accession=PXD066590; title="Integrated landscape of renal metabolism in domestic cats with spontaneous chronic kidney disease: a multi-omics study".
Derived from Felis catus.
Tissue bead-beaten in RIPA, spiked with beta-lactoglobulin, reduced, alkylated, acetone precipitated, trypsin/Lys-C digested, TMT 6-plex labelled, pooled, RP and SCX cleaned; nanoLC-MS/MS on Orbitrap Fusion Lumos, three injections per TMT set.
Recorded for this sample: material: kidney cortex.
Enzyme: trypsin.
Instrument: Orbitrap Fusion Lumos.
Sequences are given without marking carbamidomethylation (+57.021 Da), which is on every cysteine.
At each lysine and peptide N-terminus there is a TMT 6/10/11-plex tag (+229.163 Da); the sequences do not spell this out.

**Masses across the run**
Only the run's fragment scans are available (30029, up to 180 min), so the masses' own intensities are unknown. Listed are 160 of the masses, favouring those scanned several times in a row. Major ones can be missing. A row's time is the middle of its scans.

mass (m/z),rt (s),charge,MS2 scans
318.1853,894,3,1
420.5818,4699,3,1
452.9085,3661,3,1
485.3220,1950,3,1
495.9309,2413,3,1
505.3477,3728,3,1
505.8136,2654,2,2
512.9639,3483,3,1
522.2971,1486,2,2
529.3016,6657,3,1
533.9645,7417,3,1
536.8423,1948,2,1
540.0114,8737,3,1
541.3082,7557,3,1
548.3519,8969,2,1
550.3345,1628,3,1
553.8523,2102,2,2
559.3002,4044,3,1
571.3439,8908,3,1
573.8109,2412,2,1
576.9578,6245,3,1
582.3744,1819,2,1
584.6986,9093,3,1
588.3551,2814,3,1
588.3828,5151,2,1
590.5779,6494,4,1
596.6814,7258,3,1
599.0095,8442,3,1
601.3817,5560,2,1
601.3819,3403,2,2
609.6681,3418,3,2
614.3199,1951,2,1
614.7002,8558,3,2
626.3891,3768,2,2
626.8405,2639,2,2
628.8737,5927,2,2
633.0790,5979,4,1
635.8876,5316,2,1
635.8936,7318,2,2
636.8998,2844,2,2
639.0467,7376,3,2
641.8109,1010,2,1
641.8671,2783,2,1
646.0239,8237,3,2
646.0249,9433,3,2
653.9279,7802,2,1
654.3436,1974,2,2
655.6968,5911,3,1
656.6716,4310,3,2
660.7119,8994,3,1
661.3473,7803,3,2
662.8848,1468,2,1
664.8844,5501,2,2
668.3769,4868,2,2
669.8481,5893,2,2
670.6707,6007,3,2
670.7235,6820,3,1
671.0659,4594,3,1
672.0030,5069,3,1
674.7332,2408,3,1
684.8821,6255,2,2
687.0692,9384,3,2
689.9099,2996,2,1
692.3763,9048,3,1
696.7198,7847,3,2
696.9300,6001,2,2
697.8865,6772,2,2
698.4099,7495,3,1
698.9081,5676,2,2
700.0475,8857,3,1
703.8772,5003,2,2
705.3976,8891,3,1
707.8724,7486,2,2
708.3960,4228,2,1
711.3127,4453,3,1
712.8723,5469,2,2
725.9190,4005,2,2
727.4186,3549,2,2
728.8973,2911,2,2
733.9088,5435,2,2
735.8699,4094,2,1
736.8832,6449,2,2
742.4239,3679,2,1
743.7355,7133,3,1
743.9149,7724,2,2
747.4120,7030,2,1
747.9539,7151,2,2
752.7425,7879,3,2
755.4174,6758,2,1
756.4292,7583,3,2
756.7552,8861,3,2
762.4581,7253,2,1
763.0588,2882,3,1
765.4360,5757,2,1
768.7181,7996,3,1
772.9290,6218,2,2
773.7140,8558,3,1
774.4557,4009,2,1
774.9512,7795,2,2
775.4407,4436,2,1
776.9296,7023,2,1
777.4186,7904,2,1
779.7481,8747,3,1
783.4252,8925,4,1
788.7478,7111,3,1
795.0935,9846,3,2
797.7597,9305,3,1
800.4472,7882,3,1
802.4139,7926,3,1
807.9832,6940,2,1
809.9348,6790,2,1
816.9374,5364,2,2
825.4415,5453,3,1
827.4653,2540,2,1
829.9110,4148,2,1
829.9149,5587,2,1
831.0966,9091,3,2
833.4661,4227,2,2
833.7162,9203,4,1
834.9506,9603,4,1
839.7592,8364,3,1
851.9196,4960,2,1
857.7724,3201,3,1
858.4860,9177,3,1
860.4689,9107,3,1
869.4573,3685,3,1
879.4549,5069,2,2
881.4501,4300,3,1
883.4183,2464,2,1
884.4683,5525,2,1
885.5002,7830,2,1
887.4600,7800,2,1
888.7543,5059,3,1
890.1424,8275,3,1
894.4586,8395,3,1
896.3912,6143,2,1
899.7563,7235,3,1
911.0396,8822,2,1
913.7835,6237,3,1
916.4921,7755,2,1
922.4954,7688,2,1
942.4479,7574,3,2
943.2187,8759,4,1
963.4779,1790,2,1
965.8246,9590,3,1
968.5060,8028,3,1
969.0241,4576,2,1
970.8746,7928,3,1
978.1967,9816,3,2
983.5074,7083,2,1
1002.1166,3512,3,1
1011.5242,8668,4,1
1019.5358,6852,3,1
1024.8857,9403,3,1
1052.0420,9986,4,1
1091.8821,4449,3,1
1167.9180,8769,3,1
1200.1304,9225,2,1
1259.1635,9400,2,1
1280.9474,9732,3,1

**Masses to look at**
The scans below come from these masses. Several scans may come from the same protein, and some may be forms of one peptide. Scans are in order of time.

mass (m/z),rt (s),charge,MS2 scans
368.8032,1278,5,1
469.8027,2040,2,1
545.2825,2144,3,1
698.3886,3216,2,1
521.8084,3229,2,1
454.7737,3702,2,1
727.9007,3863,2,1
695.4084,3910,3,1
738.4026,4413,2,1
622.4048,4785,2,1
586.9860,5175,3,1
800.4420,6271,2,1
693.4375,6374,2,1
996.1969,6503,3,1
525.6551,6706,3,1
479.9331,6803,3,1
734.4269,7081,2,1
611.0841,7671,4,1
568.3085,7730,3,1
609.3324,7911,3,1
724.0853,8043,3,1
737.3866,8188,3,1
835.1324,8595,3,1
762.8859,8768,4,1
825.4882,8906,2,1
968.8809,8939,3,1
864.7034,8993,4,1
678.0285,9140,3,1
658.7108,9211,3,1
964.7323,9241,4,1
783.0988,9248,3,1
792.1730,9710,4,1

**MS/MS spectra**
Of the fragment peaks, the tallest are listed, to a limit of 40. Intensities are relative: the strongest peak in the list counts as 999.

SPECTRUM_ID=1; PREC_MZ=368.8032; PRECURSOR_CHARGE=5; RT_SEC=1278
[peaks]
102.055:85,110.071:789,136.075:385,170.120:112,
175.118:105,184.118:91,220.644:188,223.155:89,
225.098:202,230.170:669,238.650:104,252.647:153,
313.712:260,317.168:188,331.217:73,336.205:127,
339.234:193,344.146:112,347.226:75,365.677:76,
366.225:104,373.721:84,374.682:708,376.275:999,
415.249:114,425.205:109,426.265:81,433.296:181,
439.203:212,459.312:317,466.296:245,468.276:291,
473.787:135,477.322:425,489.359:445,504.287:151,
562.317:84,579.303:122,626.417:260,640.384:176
Ranking:
* HHEDEISHHIK (99%)
Source protein: ATPase inhibitor, mitochondrial (A0ABI7ZT71)
Labelled peaks:
- E immonium, 102.055
- H immonium, 110.071
- b1 2+, 184.118
- int SH, 225.098
- whole tag, 230.170
- b2 2+, 252.647
- y3 2+, 313.712
- b3 2+, 317.168
- a1, 339.234
- b4-H2O 2+, 365.677
- b4 2+, 374.682
- y1, 376.275
- b5 2+, 439.203
- y6-NH3 2+, 473.787
- y2, 489.359
- b2, 504.287
- y3, 626.417

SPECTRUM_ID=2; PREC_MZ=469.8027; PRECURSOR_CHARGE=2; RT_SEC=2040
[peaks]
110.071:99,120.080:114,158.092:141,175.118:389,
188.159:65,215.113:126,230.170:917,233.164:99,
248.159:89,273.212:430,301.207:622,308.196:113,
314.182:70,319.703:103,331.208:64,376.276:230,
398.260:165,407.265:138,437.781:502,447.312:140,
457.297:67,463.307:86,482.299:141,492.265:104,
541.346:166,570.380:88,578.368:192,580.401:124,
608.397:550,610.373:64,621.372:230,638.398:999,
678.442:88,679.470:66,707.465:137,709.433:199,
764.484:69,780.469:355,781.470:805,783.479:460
Ranking:
* APPLVGR (99%)
Source protein: Sidoreflexin (WBP1L, A0ABI7XDH8)
Labelled peaks:
- y1-NH3, 158.092
- y1, 175.118
- y2-NH3, 215.113
- whole tag, 230.170
- a1, 273.212
- b1, 301.207
- int PPL, 308.196
- y3-NH3, 314.182
- y6 2+, 319.703
- y3, 331.208
- b2, 398.260
- int PPLV, 407.265
- y5, 541.346
- a4, 580.401
- b4, 608.397
- y6-NH3, 621.372
- y6, 638.398
- a5, 679.470
- b5, 707.465
- b6, 764.484

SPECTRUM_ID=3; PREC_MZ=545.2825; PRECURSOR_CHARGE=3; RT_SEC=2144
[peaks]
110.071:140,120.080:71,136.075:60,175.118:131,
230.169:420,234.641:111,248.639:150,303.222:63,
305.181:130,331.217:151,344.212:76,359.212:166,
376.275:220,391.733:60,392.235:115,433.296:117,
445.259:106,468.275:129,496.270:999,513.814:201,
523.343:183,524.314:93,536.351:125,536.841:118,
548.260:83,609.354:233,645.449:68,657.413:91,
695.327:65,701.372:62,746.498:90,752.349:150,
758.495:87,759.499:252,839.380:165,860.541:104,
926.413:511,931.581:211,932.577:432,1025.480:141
Ranking:
* EHLVSSGFNQMR (99%)
Source protein: Coronin (LOC101093982, A0ABI7WHQ9)
Labelled peaks:
- H immonium, 110.071
- F immonium, 120.080
- y1, 175.118
- whole tag, 230.169
- b2 2+, 248.639
- b3 2+, 305.181
- a1, 331.217
- b1, 359.212
- a2, 468.275
- b2, 496.270
- y4, 548.260
- b3, 609.354
- y5, 695.327
- y6, 752.349
- y7, 839.380
- y8, 926.413
- y9, 1025.480

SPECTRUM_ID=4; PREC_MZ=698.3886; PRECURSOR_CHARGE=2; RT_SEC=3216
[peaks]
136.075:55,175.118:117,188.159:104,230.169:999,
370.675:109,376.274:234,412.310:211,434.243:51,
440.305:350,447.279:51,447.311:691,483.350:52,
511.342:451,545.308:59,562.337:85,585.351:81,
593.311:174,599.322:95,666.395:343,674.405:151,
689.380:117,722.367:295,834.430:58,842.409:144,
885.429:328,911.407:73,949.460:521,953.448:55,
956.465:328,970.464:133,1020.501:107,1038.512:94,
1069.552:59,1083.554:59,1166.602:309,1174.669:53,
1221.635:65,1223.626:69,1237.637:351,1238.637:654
Ranking:
* PLAYCDAK (90%)
Labelled peaks:
- Y immonium, 136.075
- whole tag, 230.169
- y1, 376.274
- a2, 412.310
- b2, 440.305
- y2, 447.311
- a3, 483.350
- b3, 511.342
- y3-NH3, 545.308
- y3, 562.337
- b4, 674.405
- p-H2O 2+, 689.380
- y4, 722.367
- b5, 834.430
- y5, 885.429
- b6, 949.460
- y6, 956.465
- b7, 1020.501
- y7, 1069.552

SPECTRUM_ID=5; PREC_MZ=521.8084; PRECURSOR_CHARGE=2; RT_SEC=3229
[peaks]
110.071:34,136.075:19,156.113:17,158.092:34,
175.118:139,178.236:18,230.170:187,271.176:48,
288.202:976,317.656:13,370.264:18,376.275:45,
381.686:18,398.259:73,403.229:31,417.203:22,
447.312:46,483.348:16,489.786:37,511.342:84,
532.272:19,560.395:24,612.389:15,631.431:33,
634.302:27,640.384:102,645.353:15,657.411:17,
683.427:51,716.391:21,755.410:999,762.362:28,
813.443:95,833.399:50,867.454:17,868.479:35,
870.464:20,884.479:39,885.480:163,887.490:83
Ranking: no reliable match

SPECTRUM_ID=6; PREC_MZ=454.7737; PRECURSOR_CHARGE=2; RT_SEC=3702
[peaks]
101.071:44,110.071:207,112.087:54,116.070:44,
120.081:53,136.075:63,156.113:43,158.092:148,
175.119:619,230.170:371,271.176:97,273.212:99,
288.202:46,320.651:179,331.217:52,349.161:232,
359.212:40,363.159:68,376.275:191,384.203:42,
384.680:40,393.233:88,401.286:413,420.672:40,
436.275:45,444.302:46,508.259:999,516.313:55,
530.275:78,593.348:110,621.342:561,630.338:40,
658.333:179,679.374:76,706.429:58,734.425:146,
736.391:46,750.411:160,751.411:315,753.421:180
Ranking: unassigned

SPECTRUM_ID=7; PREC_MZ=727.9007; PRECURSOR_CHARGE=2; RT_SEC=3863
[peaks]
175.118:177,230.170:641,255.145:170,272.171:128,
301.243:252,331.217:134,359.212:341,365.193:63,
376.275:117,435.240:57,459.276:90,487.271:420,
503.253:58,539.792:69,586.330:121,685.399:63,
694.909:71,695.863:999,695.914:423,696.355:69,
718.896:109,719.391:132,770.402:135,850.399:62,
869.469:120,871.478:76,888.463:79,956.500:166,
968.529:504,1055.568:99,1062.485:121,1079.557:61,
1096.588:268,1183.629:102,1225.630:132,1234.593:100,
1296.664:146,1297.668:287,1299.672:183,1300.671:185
Ranking:
* EQPWVSVQPR (99%)
Source protein: AAA+ ATPase domain-containing protein (DYNC1H1, A0ABI7XU61)
Labelled peaks:
- y1, 175.118
- whole tag, 230.170
- y2-NH3, 255.145
- y2, 272.171
- a1, 331.217
- b1, 359.212
- a2, 459.276
- b2, 487.271
- y9-H2O 2+, 539.792
- y5, 586.330
- y6, 685.399
- p-H2O 2+, 718.896
- p-NH3 2+, 719.391
- b4, 770.402
- b5, 869.469
- y7, 871.478
- b6, 956.500
- y8, 968.529
- b7, 1055.568
- y9-NH3, 1079.557
- y9, 1096.588
- b8, 1183.629

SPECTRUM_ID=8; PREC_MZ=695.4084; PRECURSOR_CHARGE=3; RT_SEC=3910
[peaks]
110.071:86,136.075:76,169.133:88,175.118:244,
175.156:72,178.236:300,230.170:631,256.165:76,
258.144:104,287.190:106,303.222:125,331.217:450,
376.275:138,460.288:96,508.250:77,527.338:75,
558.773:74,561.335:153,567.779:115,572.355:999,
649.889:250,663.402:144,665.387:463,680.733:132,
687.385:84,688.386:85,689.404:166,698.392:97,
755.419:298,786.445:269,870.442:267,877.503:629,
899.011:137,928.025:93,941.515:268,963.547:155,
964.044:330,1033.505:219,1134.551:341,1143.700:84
Ranking:
* TPVIDADKPVSSQLR (99%)
Source protein: AAA+ ATPase domain-containing protein (DYNC1H1, A0ABI7XU61)
Labelled peaks:
- y1, 175.118
- whole tag, 230.170
- a1, 303.222
- b1, 331.217
- b3, 527.338
- y8 2+, 572.355
- b8 2+, 649.889
- y10 2+, 665.387
- y7, 786.445
- y14 2+, 877.503
- b13 2+, 899.011
- b7, 941.515
- y8, 1143.700

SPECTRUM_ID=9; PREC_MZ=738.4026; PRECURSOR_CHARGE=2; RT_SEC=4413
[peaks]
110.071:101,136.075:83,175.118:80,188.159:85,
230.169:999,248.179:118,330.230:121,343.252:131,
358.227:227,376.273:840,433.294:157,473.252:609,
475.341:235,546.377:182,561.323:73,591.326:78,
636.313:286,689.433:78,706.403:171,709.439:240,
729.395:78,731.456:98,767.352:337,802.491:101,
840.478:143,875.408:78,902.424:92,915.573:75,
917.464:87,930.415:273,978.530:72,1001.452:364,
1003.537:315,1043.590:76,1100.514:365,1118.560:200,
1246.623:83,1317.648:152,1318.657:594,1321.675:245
Ranking:
* QDYMYAVK (99%)
Source protein: NADH dehydrogenase [ubiquinone] 1 subunit C2 (A0ABI8AGC1)
Labelled peaks:
- Y immonium, 136.075
- whole tag, 230.169
- a1, 330.230
- b1, 358.227
- y1, 376.273
- b2, 473.252
- y2, 475.341
- y3, 546.377
- b3, 636.313
- y4, 709.439
- p-H2O 2+, 729.395
- b4, 767.352
- y5, 840.478
- a5, 902.424
- b5, 930.415
- b6, 1001.452
- y6, 1003.537
- b7, 1100.514
- y7, 1118.560

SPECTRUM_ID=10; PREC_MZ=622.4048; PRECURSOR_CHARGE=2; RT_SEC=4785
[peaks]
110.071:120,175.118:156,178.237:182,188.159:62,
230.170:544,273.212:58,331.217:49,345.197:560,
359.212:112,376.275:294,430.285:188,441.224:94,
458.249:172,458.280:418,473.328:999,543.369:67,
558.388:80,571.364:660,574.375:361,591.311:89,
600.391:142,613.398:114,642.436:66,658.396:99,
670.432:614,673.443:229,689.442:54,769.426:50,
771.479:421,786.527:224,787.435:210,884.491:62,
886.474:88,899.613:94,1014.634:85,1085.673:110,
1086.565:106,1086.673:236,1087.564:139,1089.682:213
Ranking:
* DILVTPK (99%)
Source protein: Dihydroxyacetone phosphate acyltransferase (GNPAT, A0ABI7XL19)
Labelled peaks:
- whole tag, 230.170
- b1, 345.197
- y1, 376.275
- a2, 430.285
- b2, 458.280
- y2, 473.328
- a3, 543.369
- b3, 571.364
- y3, 574.375
- p-H2O 2+, 613.398
- a4, 642.436
- b4, 670.432
- y4, 673.443
- b5, 771.479
- y5, 786.527
- y6, 899.613
Likely interfering peptide: EVLSEPWR/2 at m/z 622.85, with y1 175.118, y3 458.249, b4 658.396, b5 787.435, b6 884.491, y7 886.474

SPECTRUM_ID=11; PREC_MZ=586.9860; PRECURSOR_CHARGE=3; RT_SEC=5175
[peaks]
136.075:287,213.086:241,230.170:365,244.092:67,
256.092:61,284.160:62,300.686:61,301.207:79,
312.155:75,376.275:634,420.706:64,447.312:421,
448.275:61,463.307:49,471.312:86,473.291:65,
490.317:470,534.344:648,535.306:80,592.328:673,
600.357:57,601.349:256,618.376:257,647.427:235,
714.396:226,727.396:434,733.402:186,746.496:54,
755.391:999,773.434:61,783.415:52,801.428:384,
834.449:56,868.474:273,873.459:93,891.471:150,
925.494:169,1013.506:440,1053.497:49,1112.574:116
Ranking:
* AFSGYLGTDQNK (99%)
Source protein: S-formylglutathione hydrolase (ESD, A0ABI7ZFB1)
Labelled peaks:
- Y immonium, 136.075
- whole tag, 230.170
- int DQ, 244.092
- b1, 301.207
- y1, 376.275
- b2, 448.275
- y2-NH3, 473.291
- y2, 490.317
- b3, 535.306
- b4, 592.328
- y3-NH3, 601.349
- y3, 618.376
- a5, 727.396
- y4, 733.402
- b5, 755.391
- y5, 834.449
- b6, 868.474
- y6-H2O, 873.459
- y6, 891.471
- b7, 925.494

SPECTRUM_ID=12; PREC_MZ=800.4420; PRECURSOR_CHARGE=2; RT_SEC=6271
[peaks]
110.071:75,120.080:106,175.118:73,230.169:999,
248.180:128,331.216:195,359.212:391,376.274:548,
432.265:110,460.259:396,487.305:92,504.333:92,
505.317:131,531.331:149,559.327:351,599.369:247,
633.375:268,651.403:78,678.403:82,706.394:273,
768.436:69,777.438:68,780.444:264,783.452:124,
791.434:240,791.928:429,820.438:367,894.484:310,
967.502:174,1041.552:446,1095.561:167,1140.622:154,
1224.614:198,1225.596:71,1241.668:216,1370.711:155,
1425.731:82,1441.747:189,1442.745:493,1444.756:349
Ranking:
* ETVFNFQEK (99%)
Source protein: AAA+ ATPase domain-containing protein (DYNC1H1, A0ABI7XU61)
Labelled peaks:
- F immonium, 120.080
- whole tag, 230.169
- a1, 331.216
- b1, 359.212
- y1, 376.274
- a2, 432.265
- b2, 460.259
- y2-H2O, 487.305
- y2, 505.317
- a3, 531.331
- b3, 559.327
- y3, 633.375
- a4, 678.403
- b4, 706.394
- y4, 780.444
- p-H2O 2+, 791.434
- p-NH3 2+, 791.928
- b5, 820.438
- y5, 894.484
- b6, 967.502
- y6, 1041.552
- b7, 1095.561
- y7, 1140.622
- b8, 1224.614
- y8, 1241.668

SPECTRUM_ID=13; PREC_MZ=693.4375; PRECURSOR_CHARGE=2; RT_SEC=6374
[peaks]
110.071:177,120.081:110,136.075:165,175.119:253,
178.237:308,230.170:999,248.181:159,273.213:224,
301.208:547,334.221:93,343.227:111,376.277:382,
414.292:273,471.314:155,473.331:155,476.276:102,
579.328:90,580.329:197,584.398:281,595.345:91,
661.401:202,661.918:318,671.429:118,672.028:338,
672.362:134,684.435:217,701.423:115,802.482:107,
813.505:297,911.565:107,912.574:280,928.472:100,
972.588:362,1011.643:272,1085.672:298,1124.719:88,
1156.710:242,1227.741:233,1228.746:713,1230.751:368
Ranking:
* AIGITQVVISR (99%)
Source protein: Sidoreflexin (WBP1L, A0ABI7XDH8)
Labelled peaks:
- y1, 175.119
- whole tag, 230.170
- a1, 273.213
- b1, 301.208
- b2, 414.292
- b3, 471.314
- b4, 584.398
- p-H2O 2+, 684.435
- y7, 802.482
- b6, 813.505
- b7, 912.574
- y9, 972.588
- b8, 1011.643
- y10, 1085.672
- b9, 1124.719

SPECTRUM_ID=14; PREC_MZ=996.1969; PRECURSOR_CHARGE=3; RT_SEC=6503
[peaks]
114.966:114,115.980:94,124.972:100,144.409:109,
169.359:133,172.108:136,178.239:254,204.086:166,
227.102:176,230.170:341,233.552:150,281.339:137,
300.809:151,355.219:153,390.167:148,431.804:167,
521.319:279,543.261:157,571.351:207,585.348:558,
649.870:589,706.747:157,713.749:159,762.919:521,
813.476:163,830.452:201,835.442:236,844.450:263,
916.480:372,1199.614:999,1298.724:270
Ranking:
* KEPVEQEPEYVPWTATSGPGGIR at M+1 (90%)
Source protein: Nucleoporin Nup133/Nup155-like C-terminal domain-containing protein (NUP133, A0ABI7XXY0)
Labelled peaks:
- int EP, 227.102
- whole tag, 230.170
- int PEY, 390.167
- b5 2+, 521.319
- b6 2+, 585.348
- b7 2+, 649.870
- b9 2+, 762.919
- b10-H2O 2+, 835.442
- b10 2+, 844.450
- y10, 916.480
- y12, 1199.614
- b7, 1298.724

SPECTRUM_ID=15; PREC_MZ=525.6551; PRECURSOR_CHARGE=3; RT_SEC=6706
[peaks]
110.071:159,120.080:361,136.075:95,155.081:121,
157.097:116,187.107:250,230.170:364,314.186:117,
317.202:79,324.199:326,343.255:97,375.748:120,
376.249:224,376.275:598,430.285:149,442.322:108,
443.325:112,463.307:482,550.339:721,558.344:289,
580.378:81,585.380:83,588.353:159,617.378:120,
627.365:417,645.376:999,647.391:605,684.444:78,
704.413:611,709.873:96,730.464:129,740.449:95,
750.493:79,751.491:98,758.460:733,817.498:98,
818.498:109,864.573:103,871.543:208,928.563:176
Ranking:
* SLQSLLGPSSK (99%)
Source protein: Coronin (LOC101093982, A0ABI7WHQ9)
Labelled peaks:
- int GP, 155.081
- whole tag, 230.170
- b1, 317.202
- y4 2+, 324.199
- y1, 376.275
- b2, 430.285
- y2, 463.307
- y3, 550.339
- b3, 558.344
- a4, 617.378
- b4-H2O, 627.365
- b4, 645.376
- y4, 647.391
- y5, 704.413
- a5, 730.464
- b5-H2O, 740.449
- b5, 758.460
- y6, 817.498
- b6, 871.543
- b7, 928.563

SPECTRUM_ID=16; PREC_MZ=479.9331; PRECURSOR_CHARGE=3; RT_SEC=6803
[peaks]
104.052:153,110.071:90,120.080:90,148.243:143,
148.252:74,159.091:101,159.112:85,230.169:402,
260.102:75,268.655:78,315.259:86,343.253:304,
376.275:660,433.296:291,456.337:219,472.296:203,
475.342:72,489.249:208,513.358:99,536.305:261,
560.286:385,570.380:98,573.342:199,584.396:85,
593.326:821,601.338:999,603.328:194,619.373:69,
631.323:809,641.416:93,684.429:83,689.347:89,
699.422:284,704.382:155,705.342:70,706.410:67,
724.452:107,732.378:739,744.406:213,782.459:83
Ranking:
* LEEMLGCK (99%)
Source protein: Dihydroxyacetone phosphate acyltransferase (GNPAT, A0ABI7XL19)
Labelled peaks:
- M immonium, 104.052
- whole tag, 230.169
- y2 2+, 268.655
- a1, 315.259
- b1, 343.253
- y1, 376.275
- b2, 472.296
- y2, 536.305
- a3, 573.342
- y3, 593.326
- b3, 601.338
- a4, 704.382
- y4, 706.410
- b4, 732.378

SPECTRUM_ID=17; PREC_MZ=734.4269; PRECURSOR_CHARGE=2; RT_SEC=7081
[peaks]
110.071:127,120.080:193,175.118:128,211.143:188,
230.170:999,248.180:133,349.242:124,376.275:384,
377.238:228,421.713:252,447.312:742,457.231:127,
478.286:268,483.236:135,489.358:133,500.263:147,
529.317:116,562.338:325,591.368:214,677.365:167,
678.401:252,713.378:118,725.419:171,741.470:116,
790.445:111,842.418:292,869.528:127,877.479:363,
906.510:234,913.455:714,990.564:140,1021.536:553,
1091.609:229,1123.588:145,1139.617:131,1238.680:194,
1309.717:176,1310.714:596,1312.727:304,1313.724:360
Ranking:
* FTISIDN[Deamidated]AK (99%)
Source protein: IgH variable region (A0A291NGY3)
Labelled peaks:
- F immonium, 120.080
- whole tag, 230.170
- a1, 349.242
- y1, 376.275
- b1, 377.238
- y2, 447.312
- b2, 478.286
- y3, 562.338
- b3, 591.368
- y4, 677.365
- b4, 678.401
- p-H2O 2+, 725.419
- y5, 790.445
- y6, 877.479
- b6, 906.510
- y7, 990.564
- b7, 1021.536
- y8, 1091.609

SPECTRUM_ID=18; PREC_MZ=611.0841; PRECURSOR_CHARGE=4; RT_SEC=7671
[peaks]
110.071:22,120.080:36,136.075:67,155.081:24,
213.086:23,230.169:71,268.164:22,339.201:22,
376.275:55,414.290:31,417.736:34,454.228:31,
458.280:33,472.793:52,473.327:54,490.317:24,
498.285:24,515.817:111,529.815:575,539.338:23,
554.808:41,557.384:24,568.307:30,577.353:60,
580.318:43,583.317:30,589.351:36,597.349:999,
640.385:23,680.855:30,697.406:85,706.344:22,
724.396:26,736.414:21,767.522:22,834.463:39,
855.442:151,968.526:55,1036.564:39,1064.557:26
Ranking:
* ALYYDLISNPDIHGTYK (99%)
Source protein: Pigment epithelium-derived factor (SERPINF1, Q95121, Bos taurus), a common contaminant
Labelled peaks:
- H immonium, 110.071
- Y immonium, 136.075
- whole tag, 230.169
- y1, 376.275
- b2, 414.290
- y5 2+, 417.736
- y2, 539.338
- b3, 577.353
- y8 2+, 580.318
- y3, 640.385
- y10 2+, 680.855
- y4, 697.406
- y5, 834.463
- b5, 855.442
- b6, 968.526

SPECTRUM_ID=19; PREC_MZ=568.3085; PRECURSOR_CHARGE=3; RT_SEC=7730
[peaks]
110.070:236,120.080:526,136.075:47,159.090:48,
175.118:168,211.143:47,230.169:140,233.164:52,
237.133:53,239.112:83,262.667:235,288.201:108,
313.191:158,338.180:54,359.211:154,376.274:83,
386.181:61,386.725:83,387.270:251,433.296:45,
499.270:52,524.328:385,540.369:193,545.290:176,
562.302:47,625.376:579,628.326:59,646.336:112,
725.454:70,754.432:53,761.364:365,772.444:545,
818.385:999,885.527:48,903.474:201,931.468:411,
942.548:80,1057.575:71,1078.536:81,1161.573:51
Ranking:
* EWTDGLFTHVLR (99%)
Source protein: AAA+ ATPase domain-containing protein (DYNC1H1, A0ABI7XU61)
Labelled peaks:
- H immonium, 110.070
- F immonium, 120.080
- W immonium, 159.090
- y1, 175.118
- whole tag, 230.169
- int HV, 237.133
- int TH, 239.112
- y4 2+, 262.667
- y2, 288.201
- y5 2+, 313.191
- int THV, 338.180
- b1, 359.211
- int FTH, 386.181
- y6 2+, 386.725
- y3, 387.270
- y4, 524.328
- b2, 545.290
- p-H2O 3+, 562.302
- y5, 625.376
- b3-H2O, 628.326
- b3, 646.336
- y6-H2O, 754.432
- b4, 761.364
- y6, 772.444
- b5, 818.385
- y7, 885.527
- a6, 903.474
- b6, 931.468
- y8, 942.548
- y9, 1057.575
- b7, 1078.536
- b8-H2O, 1161.573

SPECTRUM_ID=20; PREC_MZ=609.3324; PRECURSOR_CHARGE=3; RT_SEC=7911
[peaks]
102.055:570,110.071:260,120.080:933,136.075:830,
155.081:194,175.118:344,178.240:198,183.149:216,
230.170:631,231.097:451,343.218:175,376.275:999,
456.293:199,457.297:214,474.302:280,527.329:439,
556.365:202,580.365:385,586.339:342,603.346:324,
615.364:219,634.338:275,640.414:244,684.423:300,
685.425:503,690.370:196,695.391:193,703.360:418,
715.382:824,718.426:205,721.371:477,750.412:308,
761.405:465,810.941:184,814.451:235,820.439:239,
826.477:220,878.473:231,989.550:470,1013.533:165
Ranking:
* DLQEVADGEIAALPR (99%)
Source protein: Mitochondrial ribosomal protein S14 (MRPS14, A0ABI7WHQ2)
Labelled peaks:
- E immonium, 102.055
- y1, 175.118
- whole tag, 230.170
- y4, 456.293
- y5, 527.329
- b3, 586.339
- y6, 640.414
- b4, 715.382
- b5, 814.451
- y8, 826.477

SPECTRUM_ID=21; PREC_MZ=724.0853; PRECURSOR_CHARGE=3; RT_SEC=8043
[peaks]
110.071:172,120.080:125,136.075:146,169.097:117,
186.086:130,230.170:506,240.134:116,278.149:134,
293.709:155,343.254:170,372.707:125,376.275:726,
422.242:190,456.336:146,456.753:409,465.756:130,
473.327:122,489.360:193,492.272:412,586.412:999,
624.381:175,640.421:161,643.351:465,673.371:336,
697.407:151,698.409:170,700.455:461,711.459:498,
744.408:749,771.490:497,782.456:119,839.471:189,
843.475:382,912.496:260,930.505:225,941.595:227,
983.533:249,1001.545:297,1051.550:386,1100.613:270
Ranking:
* LLPSAPPTLPDSQPALPAR (90%)
Source protein: Sec16 Sec23-binding domain-containing protein (SEC16A, A0ABI8A5B2)
Labelled peaks:
- whole tag, 230.170
- b1, 343.254
- b2, 456.336
- y6, 624.381
- b4, 640.421
- b5, 711.459
- y8, 839.471
- y10, 1051.550

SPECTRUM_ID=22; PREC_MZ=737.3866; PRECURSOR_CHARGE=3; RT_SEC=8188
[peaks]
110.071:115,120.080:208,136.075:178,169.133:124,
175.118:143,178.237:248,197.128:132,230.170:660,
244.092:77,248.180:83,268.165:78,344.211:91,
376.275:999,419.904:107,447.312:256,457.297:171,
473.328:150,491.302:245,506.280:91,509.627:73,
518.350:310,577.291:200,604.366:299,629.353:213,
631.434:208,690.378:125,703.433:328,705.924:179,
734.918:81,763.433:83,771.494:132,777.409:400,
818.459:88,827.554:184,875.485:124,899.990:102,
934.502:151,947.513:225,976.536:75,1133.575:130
Ranking:
* NIFVN[Deamidated]GTTGEGLSLSVSER (99%)
Source protein: N-acetylneuraminate lyase (NPL, A0ABI7WEC0)
Labelled peaks:
- F immonium, 120.080
- y1, 175.118
- whole tag, 230.170
- int GEG, 244.092
- b1, 344.211
- b2, 457.297
- y5, 577.291
- b3, 604.366
- y6, 690.378
- b4, 703.433
- y7, 777.409
- b5, 818.459
- b6, 875.485
- y9, 947.513
- b7, 976.536
- y11, 1133.575

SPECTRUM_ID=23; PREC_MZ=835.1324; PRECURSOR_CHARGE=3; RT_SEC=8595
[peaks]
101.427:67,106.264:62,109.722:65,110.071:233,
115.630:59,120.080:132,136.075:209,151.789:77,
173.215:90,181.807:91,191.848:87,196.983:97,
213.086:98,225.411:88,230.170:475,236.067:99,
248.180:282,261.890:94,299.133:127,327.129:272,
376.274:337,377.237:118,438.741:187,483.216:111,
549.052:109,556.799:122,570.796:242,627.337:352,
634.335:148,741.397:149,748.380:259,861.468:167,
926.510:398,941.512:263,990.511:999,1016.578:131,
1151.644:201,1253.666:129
Ranking:
* REVFDTYLVPISISYDK (90%)
Source protein: Dihydroxyacetone phosphate acyltransferase (GNPAT, A0ABI7XL19)
Labelled peaks:
- F immonium, 120.080
- Y immonium, 136.075
- whole tag, 230.170
- y1, 376.274
- b5 2+, 438.741
- b7 2+, 570.796
- b8 2+, 627.337
- y4, 741.397
- y6, 941.512
- y8, 1151.644
- b8, 1253.666

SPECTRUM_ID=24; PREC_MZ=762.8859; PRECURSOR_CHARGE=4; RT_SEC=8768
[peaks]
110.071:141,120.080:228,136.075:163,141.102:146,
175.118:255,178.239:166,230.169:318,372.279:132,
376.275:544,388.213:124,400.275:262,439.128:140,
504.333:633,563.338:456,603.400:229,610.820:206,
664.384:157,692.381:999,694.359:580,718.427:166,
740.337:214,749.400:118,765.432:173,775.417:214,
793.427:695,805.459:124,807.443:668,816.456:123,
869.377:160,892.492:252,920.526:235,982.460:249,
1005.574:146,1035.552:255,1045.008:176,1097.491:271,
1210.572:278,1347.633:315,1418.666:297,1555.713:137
Ranking:
* FTSELLDQGASQCYDVLSSDVQK (99%)
Source protein: Dihydroxyacetone phosphate acyltransferase (GNPAT, A0ABI7XL19)
Labelled peaks:
- F immonium, 120.080
- Y immonium, 136.075
- whole tag, 230.169
- y1, 376.275
- int CYD, 439.128
- y2, 504.333
- y3, 603.400
- b4, 694.359
- y4, 718.427
- y5, 805.459
- b5, 807.443
- y6, 892.492
- b6, 920.526
- y7, 1005.574
- b7, 1035.552
Likely interfering peptide: GIYETPAGTVLYHAHLDIEAFTMDR/4 at m/z 763.14, with y1 175.118, b2 400.275, b3 563.338, b4 692.381, y6 740.337, b5 793.427, y7 869.377, y8 982.460, y9 1097.491, y10 1210.572, y11 1347.633, y12 1418.666

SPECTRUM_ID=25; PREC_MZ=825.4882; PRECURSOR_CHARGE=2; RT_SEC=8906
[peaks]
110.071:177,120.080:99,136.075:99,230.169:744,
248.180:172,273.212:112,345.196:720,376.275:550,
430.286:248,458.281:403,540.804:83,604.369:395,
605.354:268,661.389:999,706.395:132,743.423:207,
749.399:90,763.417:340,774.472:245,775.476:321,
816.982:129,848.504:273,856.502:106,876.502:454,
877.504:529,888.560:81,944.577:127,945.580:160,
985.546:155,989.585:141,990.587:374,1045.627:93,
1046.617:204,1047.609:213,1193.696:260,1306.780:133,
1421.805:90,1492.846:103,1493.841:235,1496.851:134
Ranking: no confident match

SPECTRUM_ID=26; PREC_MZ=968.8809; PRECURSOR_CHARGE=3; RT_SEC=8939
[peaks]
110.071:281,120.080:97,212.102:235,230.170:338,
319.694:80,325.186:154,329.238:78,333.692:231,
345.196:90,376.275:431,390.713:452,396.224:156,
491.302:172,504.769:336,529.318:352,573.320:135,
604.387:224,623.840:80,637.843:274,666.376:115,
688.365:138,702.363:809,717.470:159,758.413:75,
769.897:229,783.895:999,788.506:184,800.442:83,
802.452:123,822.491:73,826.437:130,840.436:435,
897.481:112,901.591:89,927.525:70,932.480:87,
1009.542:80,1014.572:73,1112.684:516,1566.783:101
Ranking:
* VPPEGLEEVLTTPEAVLTGHTEK (60%)
* none of these (40%)
Source protein: Coronin (LOC101093982, A0ABI7WHQ9), if the peptide is right
Labelled peaks:
- H immonium, 110.071
- whole tag, 230.170
- b1, 329.238
- y1, 376.275
- y5, 800.442
- b6, 822.491
- y7, 1014.572

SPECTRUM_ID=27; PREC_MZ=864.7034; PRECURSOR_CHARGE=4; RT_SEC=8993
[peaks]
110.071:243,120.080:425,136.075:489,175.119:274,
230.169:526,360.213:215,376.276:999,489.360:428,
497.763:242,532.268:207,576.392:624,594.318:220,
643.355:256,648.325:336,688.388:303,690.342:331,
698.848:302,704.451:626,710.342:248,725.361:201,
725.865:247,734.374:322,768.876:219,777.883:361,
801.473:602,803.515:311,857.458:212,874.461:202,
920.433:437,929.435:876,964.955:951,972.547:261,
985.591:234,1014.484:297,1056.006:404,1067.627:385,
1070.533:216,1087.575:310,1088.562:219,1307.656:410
Ranking:
* QELEQHSVDTASTSDAVTFITYVQSLK (99%)
Source protein: AAA+ ATPase domain-containing protein (DYNC1H1, A0ABI7XU61)
Labelled peaks:
- H immonium, 110.071
- F immonium, 120.080
- Y immonium, 136.075
- whole tag, 230.169
- y1, 376.276
- y2, 489.360
- b6 2+, 497.763
- b7-H2O 2+, 532.268
- y3, 576.392
- b9 2+, 648.325
- b10-NH3 2+, 690.342
- b10 2+, 698.848
- y4, 704.451
- b11-H2O 2+, 725.361
- b11-H2O 2+ isotope, 725.865
- b11 2+, 734.374
- b12-H2O 2+, 768.876
- b12 2+, 777.883
- y5, 803.515
- b5, 857.458
- b15-H2O 2+, 920.433
- b15 2+, 929.435
- b16 2+, 964.955
- b17 2+, 1014.484
- b18-H2O 2+, 1056.006
- y7, 1067.627
Likely interfering peptide: M[Oxidation]LPTIIADNAGYDSADLVAQLR/3 at m/z 864.79, with y1 175.119, b4 688.388, b5 801.473, y9 972.547, b7 985.591, y10 1087.575, y12 1307.656

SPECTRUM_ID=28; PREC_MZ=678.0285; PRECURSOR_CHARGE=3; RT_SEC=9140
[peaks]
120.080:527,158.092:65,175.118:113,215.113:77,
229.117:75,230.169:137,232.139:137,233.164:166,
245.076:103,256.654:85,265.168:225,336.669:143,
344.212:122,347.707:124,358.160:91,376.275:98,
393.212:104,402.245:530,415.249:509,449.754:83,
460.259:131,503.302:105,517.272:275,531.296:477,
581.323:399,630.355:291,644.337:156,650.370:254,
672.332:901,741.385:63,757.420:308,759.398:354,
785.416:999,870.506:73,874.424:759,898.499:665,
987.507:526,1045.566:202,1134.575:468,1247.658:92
Ranking:
* NAPCILFIDEIDAVGR (99%)
Source protein: AAA+ ATPase domain-containing protein (AFG3L2, A0ABI7W9F3)
Labelled peaks:
- F immonium, 120.080
- y1-NH3, 158.092
- y1, 175.118
- y2-NH3, 215.113
- int ID, 229.117
- whole tag, 230.169
- y2, 232.139
- int DE, 245.076
- b1, 344.212
- int IDE, 358.160
- y4, 402.245
- b2, 415.249
- y5, 517.272
- y6, 630.355
- a4, 644.337
- b4, 672.332
- y7-H2O, 741.385
- a5, 757.420
- y7, 759.398
- b5, 785.416
- a6, 870.506
- y8, 874.424
- b6, 898.499
- y9, 987.507
- b7, 1045.566
- y10, 1134.575
- y11, 1247.658

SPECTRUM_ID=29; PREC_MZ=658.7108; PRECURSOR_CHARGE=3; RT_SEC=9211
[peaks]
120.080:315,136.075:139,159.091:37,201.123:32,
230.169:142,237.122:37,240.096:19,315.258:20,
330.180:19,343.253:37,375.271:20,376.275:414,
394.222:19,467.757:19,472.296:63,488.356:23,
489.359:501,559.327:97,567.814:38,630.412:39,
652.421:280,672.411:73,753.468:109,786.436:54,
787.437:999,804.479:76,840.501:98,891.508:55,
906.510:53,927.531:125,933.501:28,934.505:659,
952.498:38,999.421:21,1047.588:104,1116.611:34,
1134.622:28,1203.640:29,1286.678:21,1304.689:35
Ranking:
* LESLDFLSSTYLK (99%)
Source protein: N-acetylneuraminate lyase (NPL, A0ABI7WEC0)
Labelled peaks:
- F immonium, 120.080
- Y immonium, 136.075
- int SL, 201.123
- whole tag, 230.169
- a1, 315.258
- b1, 343.253
- y1, 376.275
- b2, 472.296
- y2, 489.359
- b3, 559.327
- y3, 652.421
- b4, 672.411
- y4, 753.468
- b5, 787.437
- y5, 840.501
- a6, 906.510
- y6, 927.531
- b6, 934.505
- b7, 1047.588
- b8-H2O, 1116.611
- b8, 1134.622
- b9-H2O, 1203.640
- b10-H2O, 1304.689

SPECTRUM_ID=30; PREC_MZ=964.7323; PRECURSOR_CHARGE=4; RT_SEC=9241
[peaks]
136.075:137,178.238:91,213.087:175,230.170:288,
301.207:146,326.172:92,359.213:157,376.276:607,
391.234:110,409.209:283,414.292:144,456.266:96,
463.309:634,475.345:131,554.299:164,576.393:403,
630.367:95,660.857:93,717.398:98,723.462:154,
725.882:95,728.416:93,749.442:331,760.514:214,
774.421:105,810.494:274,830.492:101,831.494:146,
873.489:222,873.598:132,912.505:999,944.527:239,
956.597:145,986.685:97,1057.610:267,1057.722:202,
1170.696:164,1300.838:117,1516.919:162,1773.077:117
Ranking:
* EPPPVYPDLTEVVSCQWSSPSETTESFISK at M+1 (90%)
Source protein: Acyl-coenzyme A diphosphatase NUDT19 (NUDT19, A0ABI7W7I0)
Labelled peaks:
- Y immonium, 136.075
- int PD, 213.087
- whole tag, 230.170
- int PDL, 326.172
- b1, 359.213
- y1, 376.276
- int PPPV, 391.234
- b2, 456.266
- y2, 463.309
- int PPPVY, 554.299
- y3, 576.393
- y4, 723.462
- b5, 749.442
- y5, 810.494
- b6, 912.505

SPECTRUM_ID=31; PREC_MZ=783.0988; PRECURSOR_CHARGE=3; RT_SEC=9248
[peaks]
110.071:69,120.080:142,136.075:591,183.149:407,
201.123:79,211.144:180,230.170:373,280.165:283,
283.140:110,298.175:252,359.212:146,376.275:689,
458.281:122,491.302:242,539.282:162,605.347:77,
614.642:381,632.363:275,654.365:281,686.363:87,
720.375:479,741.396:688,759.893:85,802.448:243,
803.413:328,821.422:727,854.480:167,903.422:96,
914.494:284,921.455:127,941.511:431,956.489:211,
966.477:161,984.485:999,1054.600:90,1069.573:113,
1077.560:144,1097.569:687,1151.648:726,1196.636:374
Compared with scan 23, this peptide measures about 156.10 Da lighter. Recurring here: scan 23's y1, y4, y6 and y8. Shifted by that mass: that scan's b8 to 1097.569 (b7 here).
Ranking:
* EVFDTYLVPISISYDK (99%)
Source protein: Dihydroxyacetone phosphate acyltransferase (GNPAT, A0ABI7XL19)
Labelled peaks:
- F immonium, 120.080
- Y immonium, 136.075
- int PI-CO, 183.149
- int IS, 201.123
- int PI, 211.144
- whole tag, 230.170
- int PIS-H2O, 280.165
- int PIS, 298.175
- b1, 359.212
- y1, 376.275
- b2, 458.281
- y2, 491.302
- b3, 605.347
- y3, 654.365
- b4, 720.375
- y4, 741.396
- b5-H2O, 803.413
- b5, 821.422
- y5, 854.480
- y6, 941.511
- a6, 956.489
- b6-H2O, 966.477
- b6, 984.485
- y7, 1054.600
- a7, 1069.573
- b7, 1097.569
- y8, 1151.648
- b8, 1196.636

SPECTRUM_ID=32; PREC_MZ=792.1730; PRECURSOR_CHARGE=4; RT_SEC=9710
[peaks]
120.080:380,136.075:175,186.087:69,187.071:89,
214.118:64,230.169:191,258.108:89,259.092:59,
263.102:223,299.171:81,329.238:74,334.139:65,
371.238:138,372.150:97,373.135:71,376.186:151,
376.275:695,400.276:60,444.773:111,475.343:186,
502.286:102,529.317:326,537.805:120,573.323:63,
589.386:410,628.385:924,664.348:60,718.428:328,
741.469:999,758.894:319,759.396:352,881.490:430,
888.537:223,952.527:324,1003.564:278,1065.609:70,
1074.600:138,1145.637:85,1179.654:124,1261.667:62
Ranking:
* VAEVLFDAADANAIEEVNLAYENVK (99%)
Source protein: AAA+ ATPase domain-containing protein (DYNC1H1, A0ABI7XU61)
Labelled peaks:
- F immonium, 120.080
- Y immonium, 136.075
- int AN, 186.087
- int DA, 187.071
- int VN, 214.118
- whole tag, 230.169
- int DAA, 258.108
- int EE, 259.092
- int FD, 263.102
- int NAI, 299.171
- b1, 329.238
- int FDA, 334.139
- int ADAN, 372.150
- int DAAD, 373.135
- int LFD, 376.186
- y1, 376.275
- b2, 400.276
- y2, 475.343
- b3, 529.317
- y3, 589.386
- b4, 628.385
- y4, 718.428
- b5, 741.469
- y5, 881.490
- b6, 888.537
- y6, 952.527
- b7, 1003.564
- y7, 1065.609
- b8, 1074.600
- b9, 1145.637
- y8, 1179.654

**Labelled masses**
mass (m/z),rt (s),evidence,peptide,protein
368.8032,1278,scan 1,HHEDEISHHIK,"ATPase inhibitor, mitochondrial (A0ABI7ZT71)"
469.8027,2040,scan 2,APPLVGR,WBP1L
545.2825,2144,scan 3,EHLVSSGFNQMR,Coronin (A0ABI7WHQ9)
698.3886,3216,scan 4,PLAYCDAK,-
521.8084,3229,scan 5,unknown,-
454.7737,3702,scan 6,unknown,-
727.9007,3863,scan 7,EQPWVSVQPR,DYNC1H1
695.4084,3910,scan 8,TPVIDADKPVSSQLR,DYNC1H1
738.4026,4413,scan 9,QDYMYAVK,NADH dehydrogenase [ubiquinone] 1 subunit C2 (A0ABI8AGC1)
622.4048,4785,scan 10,DILVTPK,GNPAT
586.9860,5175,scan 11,AFSGYLGTDQNK,ESD
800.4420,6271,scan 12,ETVFNFQEK,DYNC1H1
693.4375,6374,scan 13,AIGITQVVISR,WBP1L
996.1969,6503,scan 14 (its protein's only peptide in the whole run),KEPVEQEPEYVPWTATSGPGGIR at M+1,NUP133 (rests on one peptide)
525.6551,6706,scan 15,SLQSLLGPSSK,Coronin (A0ABI7WHQ9)
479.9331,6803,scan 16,LEEMLGCK,GNPAT
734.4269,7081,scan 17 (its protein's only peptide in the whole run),FTISIDN[Deamidated]AK,IgH variable region (A0A291NGY3) (rests on one peptide)
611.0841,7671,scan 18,ALYYDLISNPDIHGTYK,"SERPINF1 of Bos taurus, a contaminant"
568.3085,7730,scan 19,EWTDGLFTHVLR,DYNC1H1
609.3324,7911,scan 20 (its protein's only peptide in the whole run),DLQEVADGEIAALPR,MRPS14 (rests on one peptide)
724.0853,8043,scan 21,LLPSAPPTLPDSQPALPAR,SEC16A
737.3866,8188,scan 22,NIFVN[Deamidated]GTTGEGLSLSVSER,NPL
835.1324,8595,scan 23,REVFDTYLVPISISYDK,GNPAT
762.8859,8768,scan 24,FTSELLDQGASQCYDVLSSDVQK,GNPAT
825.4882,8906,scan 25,unknown,-
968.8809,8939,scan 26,VPPEGLEEVLTTPEAVLTGHTEK (uncertain),"Coronin (A0ABI7WHQ9), if the peptide is right"
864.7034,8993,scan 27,QELEQHSVDTASTSDAVTFITYVQSLK,DYNC1H1
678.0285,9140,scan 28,NAPCILFIDEIDAVGR,AFG3L2
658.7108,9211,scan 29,LESLDFLSSTYLK,NPL
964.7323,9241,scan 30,EPPPVYPDLTEVVSCQWSSPSETTESFISK at M+1,NUDT19
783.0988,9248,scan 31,EVFDTYLVPISISYDK,GNPAT
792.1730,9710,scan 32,VAEVLFDAADANAIEEVNLAYENVK,DYNC1H1

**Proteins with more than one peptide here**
- Scans 2 and 13: 2 peptides of Sidoreflexin (WBP1L, A0ABI7XDH8). These scans cover residues 186-192 and 237-247 of its 366 residues.
- Scans 3 and 15: 2 peptides of Coronin (LOC101093982, A0ABI7WHQ9). These scans cover residues 225-236 and 460-470 of its 925 residues. Scan 26 may belong here too.
- Scans 7, 8, 12, 19, 27 and 32: 6 peptides of AAA+ ATPase domain-containing protein (DYNC1H1, A0ABI7XU61). These scans cover residues 122-136, 507-531, 838-846, 1151-1177, 1348-1357 and 2274-2285 of its 4447 residues.
- Scans 10, 16, 23, 24 and 31: 5 peptides of Dihydroxyacetone phosphate acyltransferase (GNPAT, A0ABI7XL19). These scans cover residues 270-286, 555-561, 607-629 and 662-669 of its 680 residues.
- Scans 22 and 29: 2 peptides of N-acetylneuraminate lyase (NPL, A0ABI7WEC0). These scans cover residues 45-63 and 300-312 of its 320 residues.